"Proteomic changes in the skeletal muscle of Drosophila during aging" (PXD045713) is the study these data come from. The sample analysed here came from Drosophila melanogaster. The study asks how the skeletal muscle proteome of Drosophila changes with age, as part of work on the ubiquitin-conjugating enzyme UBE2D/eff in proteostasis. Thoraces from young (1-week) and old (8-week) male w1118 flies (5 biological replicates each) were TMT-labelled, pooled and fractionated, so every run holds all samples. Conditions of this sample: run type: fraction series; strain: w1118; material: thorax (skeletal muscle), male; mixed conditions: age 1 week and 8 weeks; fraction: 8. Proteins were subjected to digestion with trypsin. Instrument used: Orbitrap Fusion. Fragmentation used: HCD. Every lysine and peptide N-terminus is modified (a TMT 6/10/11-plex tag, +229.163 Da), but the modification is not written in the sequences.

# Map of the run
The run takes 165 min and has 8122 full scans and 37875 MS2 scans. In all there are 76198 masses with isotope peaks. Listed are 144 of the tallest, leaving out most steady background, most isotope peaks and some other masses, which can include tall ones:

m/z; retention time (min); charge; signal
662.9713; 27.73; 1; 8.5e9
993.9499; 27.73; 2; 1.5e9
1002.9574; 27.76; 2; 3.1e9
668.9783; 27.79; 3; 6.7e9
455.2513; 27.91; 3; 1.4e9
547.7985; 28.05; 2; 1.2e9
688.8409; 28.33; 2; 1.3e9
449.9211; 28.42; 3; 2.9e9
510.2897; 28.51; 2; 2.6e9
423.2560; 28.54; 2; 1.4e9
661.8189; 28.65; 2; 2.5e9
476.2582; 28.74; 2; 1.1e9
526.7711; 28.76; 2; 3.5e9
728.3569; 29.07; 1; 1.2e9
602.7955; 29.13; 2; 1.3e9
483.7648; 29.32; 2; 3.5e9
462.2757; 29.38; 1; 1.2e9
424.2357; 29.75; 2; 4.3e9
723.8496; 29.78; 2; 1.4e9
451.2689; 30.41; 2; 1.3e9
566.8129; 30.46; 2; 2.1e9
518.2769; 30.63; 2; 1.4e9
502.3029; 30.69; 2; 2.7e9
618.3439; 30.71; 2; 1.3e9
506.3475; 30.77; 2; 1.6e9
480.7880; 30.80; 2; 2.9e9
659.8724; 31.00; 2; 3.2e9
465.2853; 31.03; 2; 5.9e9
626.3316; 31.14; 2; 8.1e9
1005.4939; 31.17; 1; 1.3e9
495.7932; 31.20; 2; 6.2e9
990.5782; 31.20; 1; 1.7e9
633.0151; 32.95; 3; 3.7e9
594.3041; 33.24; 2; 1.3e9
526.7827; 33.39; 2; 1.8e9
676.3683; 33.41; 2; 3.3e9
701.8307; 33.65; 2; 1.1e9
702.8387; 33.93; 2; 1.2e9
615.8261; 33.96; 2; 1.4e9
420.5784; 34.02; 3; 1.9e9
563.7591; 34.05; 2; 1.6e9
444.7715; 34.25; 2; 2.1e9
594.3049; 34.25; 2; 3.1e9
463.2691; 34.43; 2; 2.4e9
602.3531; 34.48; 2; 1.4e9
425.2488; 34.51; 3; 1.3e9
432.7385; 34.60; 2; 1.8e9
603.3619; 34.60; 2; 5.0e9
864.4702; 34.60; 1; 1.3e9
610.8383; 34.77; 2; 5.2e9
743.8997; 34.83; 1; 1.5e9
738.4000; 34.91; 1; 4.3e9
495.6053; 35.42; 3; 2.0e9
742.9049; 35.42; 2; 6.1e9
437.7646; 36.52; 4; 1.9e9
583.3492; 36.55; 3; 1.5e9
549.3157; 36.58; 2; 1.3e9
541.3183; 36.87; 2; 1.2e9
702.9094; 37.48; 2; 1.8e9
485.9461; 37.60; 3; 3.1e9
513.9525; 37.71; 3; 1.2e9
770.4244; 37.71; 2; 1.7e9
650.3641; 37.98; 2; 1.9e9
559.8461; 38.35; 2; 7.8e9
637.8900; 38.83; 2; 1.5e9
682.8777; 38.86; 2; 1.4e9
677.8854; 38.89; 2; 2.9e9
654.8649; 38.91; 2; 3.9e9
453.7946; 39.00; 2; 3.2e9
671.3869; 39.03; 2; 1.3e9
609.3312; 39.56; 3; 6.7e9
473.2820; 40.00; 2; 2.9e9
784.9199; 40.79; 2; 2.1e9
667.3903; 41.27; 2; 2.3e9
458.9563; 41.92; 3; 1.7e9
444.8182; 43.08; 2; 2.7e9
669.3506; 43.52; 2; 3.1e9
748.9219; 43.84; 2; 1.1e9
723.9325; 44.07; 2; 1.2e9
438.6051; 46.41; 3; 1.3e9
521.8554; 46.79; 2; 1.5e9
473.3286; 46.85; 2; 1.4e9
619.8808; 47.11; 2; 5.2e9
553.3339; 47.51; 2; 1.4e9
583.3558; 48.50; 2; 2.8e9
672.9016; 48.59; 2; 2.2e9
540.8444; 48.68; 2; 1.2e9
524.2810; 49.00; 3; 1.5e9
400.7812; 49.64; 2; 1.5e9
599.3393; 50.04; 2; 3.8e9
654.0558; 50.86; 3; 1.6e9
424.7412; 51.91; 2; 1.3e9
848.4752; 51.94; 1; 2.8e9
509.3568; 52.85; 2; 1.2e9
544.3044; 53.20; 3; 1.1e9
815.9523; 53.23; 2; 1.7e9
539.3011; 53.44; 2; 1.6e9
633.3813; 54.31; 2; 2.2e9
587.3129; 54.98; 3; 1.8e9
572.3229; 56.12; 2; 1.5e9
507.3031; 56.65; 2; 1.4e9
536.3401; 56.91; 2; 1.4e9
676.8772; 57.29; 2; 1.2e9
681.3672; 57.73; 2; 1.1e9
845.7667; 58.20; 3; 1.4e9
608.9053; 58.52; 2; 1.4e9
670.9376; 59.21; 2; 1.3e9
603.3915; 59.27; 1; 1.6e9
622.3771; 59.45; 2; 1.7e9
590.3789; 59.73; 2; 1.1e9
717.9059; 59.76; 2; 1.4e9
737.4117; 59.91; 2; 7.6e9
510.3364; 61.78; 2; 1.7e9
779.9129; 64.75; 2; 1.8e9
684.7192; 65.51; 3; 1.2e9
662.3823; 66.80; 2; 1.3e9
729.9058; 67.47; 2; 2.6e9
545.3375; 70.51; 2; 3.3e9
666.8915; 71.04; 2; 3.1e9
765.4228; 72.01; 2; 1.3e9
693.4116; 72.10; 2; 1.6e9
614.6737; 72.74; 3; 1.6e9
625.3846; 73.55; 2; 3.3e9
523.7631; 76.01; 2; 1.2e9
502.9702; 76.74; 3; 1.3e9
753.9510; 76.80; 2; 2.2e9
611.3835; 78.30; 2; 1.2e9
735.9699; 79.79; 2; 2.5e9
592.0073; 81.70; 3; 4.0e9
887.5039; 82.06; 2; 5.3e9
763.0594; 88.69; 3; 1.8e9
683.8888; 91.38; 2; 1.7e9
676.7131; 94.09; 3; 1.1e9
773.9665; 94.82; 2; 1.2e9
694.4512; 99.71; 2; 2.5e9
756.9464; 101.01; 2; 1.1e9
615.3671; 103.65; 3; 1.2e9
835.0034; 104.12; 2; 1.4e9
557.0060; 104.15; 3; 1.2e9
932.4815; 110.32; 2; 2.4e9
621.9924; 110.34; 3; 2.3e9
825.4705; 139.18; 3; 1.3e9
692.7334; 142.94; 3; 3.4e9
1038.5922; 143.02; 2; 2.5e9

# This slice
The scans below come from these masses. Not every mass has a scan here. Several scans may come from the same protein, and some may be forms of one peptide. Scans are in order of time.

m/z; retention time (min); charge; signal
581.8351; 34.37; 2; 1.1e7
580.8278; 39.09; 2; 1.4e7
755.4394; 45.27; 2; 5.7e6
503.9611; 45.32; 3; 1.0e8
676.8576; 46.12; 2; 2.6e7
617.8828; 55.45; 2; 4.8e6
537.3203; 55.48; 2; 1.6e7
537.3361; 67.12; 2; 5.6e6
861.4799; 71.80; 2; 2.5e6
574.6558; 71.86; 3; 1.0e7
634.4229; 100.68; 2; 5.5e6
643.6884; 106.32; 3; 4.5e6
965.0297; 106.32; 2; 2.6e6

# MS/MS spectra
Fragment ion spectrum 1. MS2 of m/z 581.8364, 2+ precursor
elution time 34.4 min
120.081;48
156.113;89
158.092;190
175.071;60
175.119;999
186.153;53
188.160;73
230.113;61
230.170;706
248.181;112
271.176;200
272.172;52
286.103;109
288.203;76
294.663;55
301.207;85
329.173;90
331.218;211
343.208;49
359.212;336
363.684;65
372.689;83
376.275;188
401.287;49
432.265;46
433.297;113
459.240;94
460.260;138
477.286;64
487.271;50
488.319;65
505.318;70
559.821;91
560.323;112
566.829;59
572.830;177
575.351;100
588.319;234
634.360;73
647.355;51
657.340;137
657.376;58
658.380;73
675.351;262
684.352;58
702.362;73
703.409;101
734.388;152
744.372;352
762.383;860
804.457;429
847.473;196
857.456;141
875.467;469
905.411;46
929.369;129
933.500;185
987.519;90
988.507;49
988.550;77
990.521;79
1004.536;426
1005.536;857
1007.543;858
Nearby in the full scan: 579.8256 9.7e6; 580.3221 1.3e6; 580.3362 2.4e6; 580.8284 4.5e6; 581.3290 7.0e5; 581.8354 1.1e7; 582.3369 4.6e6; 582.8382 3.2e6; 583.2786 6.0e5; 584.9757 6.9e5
Best candidate: ETQSSLLR (prob. 0.99)
Matched peaks:
- 175.119: y1
- 288.203: y2
- 401.287: y3
- 488.319: y4
- 575.351: y5
- 703.409: y6
- 804.457: y7
- 359.212: b1
- 460.260: b2
- 588.319: b3
- 675.351: b4
- 762.383: b5
- 875.467: b6
- 988.550: b7
- 158.092: y1-NH3
- 271.176: y2-NH3
- 657.340: b4-H2O
- 744.372: b5-H2O
- 857.456: b6-H2O
- 331.218: a1
- 432.265: a2
- 560.323: a3
- 647.355: a4
- 734.388: a5
- 847.473: a6
- 572.830: prec-H2O²⁺
- 175.071: internal-SS
- 230.113: internal-TQ
- 230.170: tag ion

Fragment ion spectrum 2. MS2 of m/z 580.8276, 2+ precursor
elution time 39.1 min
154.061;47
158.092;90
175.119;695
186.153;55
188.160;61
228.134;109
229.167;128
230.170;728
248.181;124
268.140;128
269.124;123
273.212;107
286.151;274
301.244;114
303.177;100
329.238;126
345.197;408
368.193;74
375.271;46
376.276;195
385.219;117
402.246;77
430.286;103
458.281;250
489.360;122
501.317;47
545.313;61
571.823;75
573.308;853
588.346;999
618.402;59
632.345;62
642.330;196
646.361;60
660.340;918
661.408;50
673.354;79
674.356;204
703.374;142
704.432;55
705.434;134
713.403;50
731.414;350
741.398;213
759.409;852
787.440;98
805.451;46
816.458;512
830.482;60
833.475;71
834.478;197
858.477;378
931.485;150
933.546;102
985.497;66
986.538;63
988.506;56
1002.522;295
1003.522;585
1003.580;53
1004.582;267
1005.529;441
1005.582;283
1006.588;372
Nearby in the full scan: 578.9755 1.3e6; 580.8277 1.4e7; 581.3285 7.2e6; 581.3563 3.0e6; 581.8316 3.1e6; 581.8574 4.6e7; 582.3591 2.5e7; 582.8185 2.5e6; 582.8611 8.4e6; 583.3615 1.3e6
Best candidate: DLDSVVQR (prob. 0.99)
Matched peaks:
- 175.119: y1
- 303.177: y2
- 402.246: y3
- 501.317: y4
- 588.346: y5
- 703.374: y6
- 816.458: y7
- 345.197: b1
- 458.281: b2
- 573.308: b3
- 660.340: b4
- 759.409: b5
- 858.477: b6
- 986.538: b7
- 158.092: y1-NH3
- 286.151: y2-NH3
- 385.219: y3-NH3
- 642.330: b4-H2O
- 741.398: b5-H2O
- 430.286: a2
- 545.313: a3
- 632.345: a4
- 731.414: a5
- 830.482: a6
- 571.823: prec-H2O²⁺
- 228.134: internal-VQ
- 230.170: tag ion

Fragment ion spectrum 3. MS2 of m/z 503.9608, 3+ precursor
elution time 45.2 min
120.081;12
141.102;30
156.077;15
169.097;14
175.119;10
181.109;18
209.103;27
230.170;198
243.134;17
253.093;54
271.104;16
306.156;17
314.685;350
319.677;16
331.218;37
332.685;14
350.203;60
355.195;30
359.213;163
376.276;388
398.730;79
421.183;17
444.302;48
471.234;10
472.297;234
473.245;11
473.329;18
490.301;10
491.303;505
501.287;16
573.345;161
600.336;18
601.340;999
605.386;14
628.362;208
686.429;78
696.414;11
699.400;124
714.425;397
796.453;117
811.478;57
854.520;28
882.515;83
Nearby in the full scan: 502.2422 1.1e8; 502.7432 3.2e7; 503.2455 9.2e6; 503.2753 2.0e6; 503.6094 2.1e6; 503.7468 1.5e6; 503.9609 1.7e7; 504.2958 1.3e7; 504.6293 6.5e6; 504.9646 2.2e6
Best candidate: ELEIPAHDK (prob. 0.99)
Matched peaks:
- 376.276: y1
- 491.303: y2
- 628.362: y3
- 314.685: y3²⁺
- 699.400: y4
- 350.203: y4²⁺
- 796.453: y5
- 398.730: y5²⁺
- 359.213: b1
- 472.297: b2
- 601.340: b3
- 714.425: b4
- 811.478: b5
- 882.515: b6
- 696.414: b4-H2O
- 501.287: b7-H2O²⁺
- 331.218: a1
- 444.302: a2
- 573.345: a3
- 686.429: a4
- 854.520: a6
- 141.102: internal-PA-CO
- 169.097: internal-PA
- 181.109: internal-AH-CO
- 209.103: internal-AH
- 243.134: internal-LE
- 253.093: internal-HD
- 306.156: internal-PAH
- 421.183: internal-PAHD
- 230.170: tag ion

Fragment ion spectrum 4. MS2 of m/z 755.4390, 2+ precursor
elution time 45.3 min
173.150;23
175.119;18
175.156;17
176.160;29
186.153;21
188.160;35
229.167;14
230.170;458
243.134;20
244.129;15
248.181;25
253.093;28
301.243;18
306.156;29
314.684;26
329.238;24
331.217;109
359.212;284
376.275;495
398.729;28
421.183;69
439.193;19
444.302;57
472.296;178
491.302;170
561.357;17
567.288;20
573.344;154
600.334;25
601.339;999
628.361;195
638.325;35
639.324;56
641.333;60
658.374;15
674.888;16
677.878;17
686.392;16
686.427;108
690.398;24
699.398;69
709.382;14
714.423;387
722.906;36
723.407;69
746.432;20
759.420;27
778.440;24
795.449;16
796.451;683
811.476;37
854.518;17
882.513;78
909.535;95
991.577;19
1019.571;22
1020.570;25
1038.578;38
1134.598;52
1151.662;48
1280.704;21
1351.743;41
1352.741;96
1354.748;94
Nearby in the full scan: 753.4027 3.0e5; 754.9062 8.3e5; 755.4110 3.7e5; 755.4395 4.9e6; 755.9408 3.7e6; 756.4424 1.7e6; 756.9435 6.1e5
The same neutral mass as scan 3, in a different charge state and at about the same time. Shared peaks include scan 3's b5, b6, y1, y2, y3, y4, y5 and y5²⁺.
Best candidate: ELEIPAHDK (prob. 0.99)
Matched peaks:
- 376.275: y1
- 491.302: y2
- 628.361: y3
- 699.398: y4
- 796.451: y5
- 398.729: y5²⁺
- 909.535: y6
- 1038.578: y7
- 1151.662: y8
- 359.212: b1
- 472.296: b2
- 601.339: b3
- 714.423: b4
- 811.476: b5
- 882.513: b6
- 1019.571: b7
- 1134.598: b8
- 778.440: y5-H2O
- 1020.570: y7-H2O
- 331.217: a1
- 444.302: a2
- 573.344: a3
- 686.427: a4
- 854.518: a6
- 991.577: a7
- 746.432: prec-H2O²⁺
- 243.134: internal-LE
- 253.093: internal-HD
- 306.156: internal-PAH
- 421.183: internal-PAHD
- 230.170: tag ion

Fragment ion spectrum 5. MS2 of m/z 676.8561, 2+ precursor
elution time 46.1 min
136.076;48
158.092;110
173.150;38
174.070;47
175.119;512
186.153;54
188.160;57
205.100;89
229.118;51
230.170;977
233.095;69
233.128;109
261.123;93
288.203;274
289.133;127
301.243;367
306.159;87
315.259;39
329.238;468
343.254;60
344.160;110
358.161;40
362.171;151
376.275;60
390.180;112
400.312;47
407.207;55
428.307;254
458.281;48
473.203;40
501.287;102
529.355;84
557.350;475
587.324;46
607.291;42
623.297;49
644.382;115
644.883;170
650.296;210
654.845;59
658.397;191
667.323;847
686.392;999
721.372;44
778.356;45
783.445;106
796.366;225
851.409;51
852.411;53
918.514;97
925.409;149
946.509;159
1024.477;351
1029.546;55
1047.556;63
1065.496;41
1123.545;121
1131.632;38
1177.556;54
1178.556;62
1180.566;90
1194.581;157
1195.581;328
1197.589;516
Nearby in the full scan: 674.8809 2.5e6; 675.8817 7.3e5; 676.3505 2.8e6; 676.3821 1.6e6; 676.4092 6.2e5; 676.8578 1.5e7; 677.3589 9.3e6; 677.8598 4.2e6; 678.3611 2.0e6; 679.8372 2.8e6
Best candidate: VVEEPYTMR (prob. 0.99)
Matched peaks:
- 175.119: y1
- 306.159: y2
- 407.207: y3
- 667.323: y5
- 796.366: y6
- 925.409: y7
- 1024.477: y8
- 329.238: b1
- 428.307: b2
- 557.350: b3
- 686.392: b4
- 783.445: b5
- 946.509: b6
- 1047.556: b7
- 158.092: y1-NH3
- 289.133: y2-NH3
- 390.180: y3-NH3
- 650.296: y5-NH3
- 778.356: y6-H2O
- 1029.546: b7-H2O
- 301.243: a1
- 400.312: a2
- 529.355: a3
- 658.397: a4
- 918.514: a6
- 205.100: internal-TM-CO
- 229.118: internal-VE
- 233.095: internal-TM
- 233.128: internal-PY-CO
- 261.123: internal-PY
- 344.160: internal-PYT-H2O
- 358.161: internal-VEE
- 362.171: internal-PYT
- 136.076: immonium Y
- 230.170: tag ion

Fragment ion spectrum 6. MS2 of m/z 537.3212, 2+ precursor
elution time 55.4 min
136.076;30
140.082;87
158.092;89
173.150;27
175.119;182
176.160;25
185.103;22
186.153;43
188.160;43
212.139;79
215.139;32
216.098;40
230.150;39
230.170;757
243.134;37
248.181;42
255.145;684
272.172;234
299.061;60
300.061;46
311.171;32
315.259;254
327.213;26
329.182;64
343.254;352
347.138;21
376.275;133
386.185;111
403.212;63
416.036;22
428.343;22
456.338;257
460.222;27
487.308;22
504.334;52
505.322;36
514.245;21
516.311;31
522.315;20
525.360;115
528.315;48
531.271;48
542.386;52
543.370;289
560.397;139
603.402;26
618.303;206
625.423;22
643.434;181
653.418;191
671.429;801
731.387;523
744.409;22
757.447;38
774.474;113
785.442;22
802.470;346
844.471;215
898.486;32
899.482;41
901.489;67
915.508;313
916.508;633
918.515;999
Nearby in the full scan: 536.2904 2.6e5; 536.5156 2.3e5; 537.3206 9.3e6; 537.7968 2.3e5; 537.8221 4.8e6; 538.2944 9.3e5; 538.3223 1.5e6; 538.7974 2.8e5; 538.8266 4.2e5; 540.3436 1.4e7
Best candidate: ILSQMPR (prob. 0.99)
Matched peaks:
- 175.119: y1
- 272.172: y2
- 403.212: y3
- 531.271: y4
- 618.303: y5
- 731.387: y6
- 343.254: b1
- 456.338: b2
- 543.370: b3
- 671.429: b4
- 802.470: b5
- 158.092: y1-NH3
- 255.145: y2-NH3
- 386.185: y3-NH3
- 514.245: y4-NH3
- 525.360: b3-H2O
- 653.418: b4-H2O
- 785.442: b5-NH3
- 315.259: a1
- 428.343: a2
- 643.434: a4
- 774.474: a5
- 528.315: prec-H2O²⁺
- 216.098: internal-SQ
- 311.171: internal-LSQ-H2O
- 329.182: internal-LSQ
- 347.138: internal-SQM
- 460.222: internal-LSQM
- 230.170: tag ion

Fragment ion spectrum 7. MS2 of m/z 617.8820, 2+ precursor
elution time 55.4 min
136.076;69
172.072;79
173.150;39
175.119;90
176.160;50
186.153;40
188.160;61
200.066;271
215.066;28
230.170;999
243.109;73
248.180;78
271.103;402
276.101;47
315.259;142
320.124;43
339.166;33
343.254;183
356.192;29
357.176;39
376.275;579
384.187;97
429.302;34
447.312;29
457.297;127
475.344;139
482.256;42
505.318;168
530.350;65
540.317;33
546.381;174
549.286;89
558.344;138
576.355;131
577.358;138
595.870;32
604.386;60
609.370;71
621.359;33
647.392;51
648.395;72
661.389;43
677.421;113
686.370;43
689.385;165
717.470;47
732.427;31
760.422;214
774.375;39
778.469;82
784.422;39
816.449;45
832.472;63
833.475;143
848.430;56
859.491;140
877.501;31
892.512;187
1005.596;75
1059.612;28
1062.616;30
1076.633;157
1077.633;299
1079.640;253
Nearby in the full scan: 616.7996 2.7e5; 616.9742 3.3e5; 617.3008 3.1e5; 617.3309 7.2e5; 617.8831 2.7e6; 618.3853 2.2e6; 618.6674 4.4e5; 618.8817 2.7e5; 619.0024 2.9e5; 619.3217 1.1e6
Best candidate: LNTMAVK (prob. 0.99)
Matched peaks:
- 376.275: y1
- 475.344: y2
- 546.381: y3
- 677.421: y4
- 778.469: y5
- 892.512: y6
- 343.254: b1
- 457.297: b2
- 558.344: b3
- 689.385: b4
- 760.422: b5
- 859.491: b6
- 315.259: a1
- 429.302: a2
- 530.350: a3
- 661.389: a4
- 732.427: a5
- 609.370: prec-NH3²⁺
- 230.170: tag ion

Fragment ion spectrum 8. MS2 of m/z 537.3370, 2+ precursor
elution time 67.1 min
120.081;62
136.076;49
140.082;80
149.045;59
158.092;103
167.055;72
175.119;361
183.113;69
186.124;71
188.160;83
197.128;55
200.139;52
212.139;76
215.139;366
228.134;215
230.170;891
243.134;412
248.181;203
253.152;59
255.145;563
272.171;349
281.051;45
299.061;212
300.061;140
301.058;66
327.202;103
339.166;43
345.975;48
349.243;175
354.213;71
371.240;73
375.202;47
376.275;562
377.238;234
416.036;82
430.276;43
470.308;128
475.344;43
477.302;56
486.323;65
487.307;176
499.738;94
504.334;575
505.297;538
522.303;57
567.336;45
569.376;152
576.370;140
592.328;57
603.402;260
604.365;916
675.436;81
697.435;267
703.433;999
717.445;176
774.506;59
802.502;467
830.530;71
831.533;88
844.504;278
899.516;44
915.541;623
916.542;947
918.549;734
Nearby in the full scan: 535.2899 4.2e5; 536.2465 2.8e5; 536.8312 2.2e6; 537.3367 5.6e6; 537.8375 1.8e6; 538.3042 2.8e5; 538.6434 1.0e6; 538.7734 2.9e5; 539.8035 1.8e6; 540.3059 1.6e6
Best candidate: FQVVVPR (prob. 0.99)
Matched peaks:
- 175.119: y1
- 272.171: y2
- 371.240: y3
- 470.308: y4
- 569.376: y5
- 697.435: y6
- 377.238: b1
- 505.297: b2
- 604.365: b3
- 703.433: b4
- 802.502: b5
- 158.092: y1-NH3
- 255.145: y2-NH3
- 354.213: y3-NH3
- 349.243: a1
- 477.302: a2
- 576.370: a3
- 675.436: a4
- 774.506: a5
- 327.202: internal-QVV
- 120.081: immonium F
- 230.170: tag ion

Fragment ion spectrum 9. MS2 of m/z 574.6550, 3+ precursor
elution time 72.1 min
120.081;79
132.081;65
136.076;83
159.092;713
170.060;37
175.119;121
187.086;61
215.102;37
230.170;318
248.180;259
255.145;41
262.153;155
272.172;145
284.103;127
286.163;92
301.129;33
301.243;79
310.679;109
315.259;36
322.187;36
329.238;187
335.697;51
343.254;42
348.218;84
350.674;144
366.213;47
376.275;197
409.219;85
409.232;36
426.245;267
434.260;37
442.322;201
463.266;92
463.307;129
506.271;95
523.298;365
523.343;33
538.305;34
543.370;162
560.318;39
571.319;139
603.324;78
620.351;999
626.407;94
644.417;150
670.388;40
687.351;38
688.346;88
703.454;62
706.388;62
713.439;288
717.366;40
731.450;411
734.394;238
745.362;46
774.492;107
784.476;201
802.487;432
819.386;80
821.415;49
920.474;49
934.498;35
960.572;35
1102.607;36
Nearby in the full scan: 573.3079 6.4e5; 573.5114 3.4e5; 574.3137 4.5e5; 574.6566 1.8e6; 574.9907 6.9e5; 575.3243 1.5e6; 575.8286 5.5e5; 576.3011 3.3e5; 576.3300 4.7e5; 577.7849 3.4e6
Best candidate: VLTTSAWNPPPGPR (prob. 0.99)
Matched peaks:
- 175.119: y1
- 272.172: y2
- 426.245: y4
- 523.298: y5
- 262.153: y5²⁺
- 620.351: y6
- 310.679: y6²⁺
- 734.394: y7
- 920.474: y8
- 329.238: b1
- 442.322: b2
- 543.370: b3
- 644.417: b4
- 731.450: b5
- 802.487: b6
- 1102.607: b8
- 255.145: y2-NH3
- 409.219: y4-NH3
- 506.271: y5-NH3
- 603.324: y6-NH3
- 717.366: y7-NH3
- 626.407: b4-H2O
- 713.439: b5-H2O
- 784.476: b6-H2O
- 301.243: a1
- 703.454: a5
- 774.492: a6
- 301.129: internal-WN
- 159.092: immonium W
- 230.170: tag ion

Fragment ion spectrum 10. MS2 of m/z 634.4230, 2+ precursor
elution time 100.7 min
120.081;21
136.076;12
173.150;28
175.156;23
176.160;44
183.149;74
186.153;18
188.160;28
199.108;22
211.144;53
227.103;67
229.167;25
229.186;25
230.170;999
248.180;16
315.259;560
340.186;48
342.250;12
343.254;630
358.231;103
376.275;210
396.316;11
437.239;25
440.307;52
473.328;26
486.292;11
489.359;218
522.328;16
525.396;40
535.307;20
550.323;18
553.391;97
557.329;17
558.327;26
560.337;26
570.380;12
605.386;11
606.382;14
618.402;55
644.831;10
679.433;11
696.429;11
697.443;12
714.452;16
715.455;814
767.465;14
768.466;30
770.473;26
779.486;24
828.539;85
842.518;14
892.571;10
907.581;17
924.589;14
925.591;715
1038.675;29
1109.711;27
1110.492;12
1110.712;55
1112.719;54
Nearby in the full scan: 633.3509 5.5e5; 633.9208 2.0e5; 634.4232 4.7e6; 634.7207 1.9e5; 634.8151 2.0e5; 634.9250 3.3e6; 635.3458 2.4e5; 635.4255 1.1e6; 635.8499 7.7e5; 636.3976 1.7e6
Best candidate: IPLPELK (prob. 0.85); else anything else (prob. 0.15)
Matched peaks:
- 376.275: y1
- 489.359: y2
- 618.402: y3
- 715.455: y4
- 358.231: y4²⁺
- 828.539: y5
- 925.591: y6
- 343.254: b1
- 440.307: b2
- 553.391: b3
- 779.486: b5
- 892.571: b6
- 697.443: y4-H2O
- 907.581: y6-H2O
- 315.259: a1
- 525.396: a3
- 183.149: internal-PL-CO
- 199.108: internal-PE-CO
- 211.144: internal-PL
- 227.103: internal-PE
- 340.186: internal-LPE
- 437.239: internal-PLPE
- 550.323: internal-PLPEL
- 230.170: tag ion

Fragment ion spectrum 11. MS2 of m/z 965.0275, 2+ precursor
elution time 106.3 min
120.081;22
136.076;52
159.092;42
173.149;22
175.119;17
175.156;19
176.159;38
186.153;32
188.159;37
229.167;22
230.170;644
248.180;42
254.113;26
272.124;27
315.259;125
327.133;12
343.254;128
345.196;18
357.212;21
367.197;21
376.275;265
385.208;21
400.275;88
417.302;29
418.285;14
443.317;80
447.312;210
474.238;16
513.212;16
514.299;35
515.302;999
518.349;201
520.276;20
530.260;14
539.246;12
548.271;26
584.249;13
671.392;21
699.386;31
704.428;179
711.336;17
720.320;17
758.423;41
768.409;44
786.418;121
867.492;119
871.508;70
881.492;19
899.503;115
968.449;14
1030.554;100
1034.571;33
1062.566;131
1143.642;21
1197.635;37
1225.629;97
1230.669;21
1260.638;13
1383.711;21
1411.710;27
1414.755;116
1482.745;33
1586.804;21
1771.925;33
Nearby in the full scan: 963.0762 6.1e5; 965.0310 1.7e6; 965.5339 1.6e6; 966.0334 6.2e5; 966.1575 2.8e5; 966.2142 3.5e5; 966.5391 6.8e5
Best candidate: IGDPSSIYYWAAK (prob. 0.99)
Matched peaks:
- 376.275: y1
- 447.312: y2
- 518.349: y3
- 704.428: y4
- 867.492: y5
- 1030.554: y6
- 1143.642: y7
- 1230.669: y8
- 1414.755: y10
- 1586.804: y12
- 343.254: b1
- 400.275: b2
- 515.302: b3
- 699.386: b5
- 786.418: b6
- 899.503: b7
- 1062.566: b8
- 1225.629: b9
- 1411.710: b10
- 1482.745: b11
- 768.409: b6-H2O
- 881.492: b7-H2O
- 315.259: a1
- 671.392: a5
- 758.423: a6
- 871.508: a7
- 1034.571: a8
- 1197.635: a9
- 1383.711: a10
- 254.113: internal-PSS-H2O
- 272.124: internal-PSS
- 327.133: internal-YY
- 385.208: internal-PSSI
- 513.212: internal-YYW
- 548.271: internal-PSSIY
- 584.249: internal-YYWA
- 711.336: internal-PSSIYY
- 136.076: immonium Y
- 159.092: immonium W
- 230.170: tag ion

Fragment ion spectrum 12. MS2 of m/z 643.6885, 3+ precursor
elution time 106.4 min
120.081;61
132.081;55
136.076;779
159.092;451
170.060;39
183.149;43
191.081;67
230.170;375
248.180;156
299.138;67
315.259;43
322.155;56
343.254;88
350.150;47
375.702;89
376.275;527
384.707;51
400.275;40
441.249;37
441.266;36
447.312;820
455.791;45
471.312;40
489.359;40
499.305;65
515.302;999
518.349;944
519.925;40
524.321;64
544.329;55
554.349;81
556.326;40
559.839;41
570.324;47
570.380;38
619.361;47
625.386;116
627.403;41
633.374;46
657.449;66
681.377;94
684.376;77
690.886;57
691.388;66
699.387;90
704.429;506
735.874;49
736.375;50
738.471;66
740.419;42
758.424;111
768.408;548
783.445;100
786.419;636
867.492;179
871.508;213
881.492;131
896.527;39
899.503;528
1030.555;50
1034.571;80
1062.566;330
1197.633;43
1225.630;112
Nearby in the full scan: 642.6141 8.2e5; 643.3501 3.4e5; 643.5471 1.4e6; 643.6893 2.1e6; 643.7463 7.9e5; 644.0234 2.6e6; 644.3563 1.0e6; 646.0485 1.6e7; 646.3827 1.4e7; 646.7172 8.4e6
The same neutral mass as scan 11, at another charge and at about the same time. Shared peaks include scan 11's b8, b9, y1, y2, y3, y4, y5 and y6.
Best candidate: IGDPSSIYYWAAK (prob. 0.99)
Matched peaks:
- 376.275: y1
- 447.312: y2
- 518.349: y3
- 704.429: y4
- 867.492: y5
- 1030.555: y6
- 343.254: b1
- 400.275: b2
- 515.302: b3
- 699.387: b5
- 786.419: b6
- 899.503: b7
- 1062.566: b8
- 1225.630: b9
- 681.377: b5-H2O
- 768.408: b6-H2O
- 881.492: b7-H2O
- 315.259: a1
- 758.424: a6
- 871.508: a7
- 1034.571: a8
- 1197.633: a9
- 322.155: internal-YW-CO
- 350.150: internal-YW
- 136.076: immonium Y
- 159.092: immonium W
- 230.170: tag ion

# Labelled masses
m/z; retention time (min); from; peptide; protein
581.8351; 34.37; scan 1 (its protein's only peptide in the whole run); ETQSSLLR; MFS17 (rests on one peptide)
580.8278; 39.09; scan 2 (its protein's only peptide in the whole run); DLDSVVQR; Deoxyribonuclease TATDN1 (Q95TA7) (rests on one peptide)
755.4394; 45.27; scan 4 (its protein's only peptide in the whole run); ELEIPAHDK; Mtap (rests on one peptide)
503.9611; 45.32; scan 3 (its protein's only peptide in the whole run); ELEIPAHDK; Mtap (rests on one peptide)
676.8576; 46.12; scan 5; VVEEPYTMR; clu
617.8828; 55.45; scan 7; LNTMAVK; CG8005
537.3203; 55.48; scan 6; ILSQMPR; clu
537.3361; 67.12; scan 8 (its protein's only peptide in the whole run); FQVVVPR; AsnRS-m (rests on one peptide)
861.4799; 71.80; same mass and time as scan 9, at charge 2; VLTTSAWNPPPGPR; clu
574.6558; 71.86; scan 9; VLTTSAWNPPPGPR; clu
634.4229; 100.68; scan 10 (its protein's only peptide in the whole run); IPLPELK; Taf5 (rests on one peptide)
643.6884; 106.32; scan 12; IGDPSSIYYWAAK; CG8005
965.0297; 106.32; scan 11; IGDPSSIYYWAAK; CG8005

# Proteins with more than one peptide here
- Scans 5, 6 and 9: 3 peptides of Protein clueless (clu, A1ZAB5). These scans cover residues 211-219, 306-319 and 899-905 of its 1448 residues.
- Scans 7, 11 and 12: 2 peptides of Probable deoxyhypusine synthase (CG8005, Q9VSF4). These scans cover residues 209-221 and 261-267 of its 368 residues.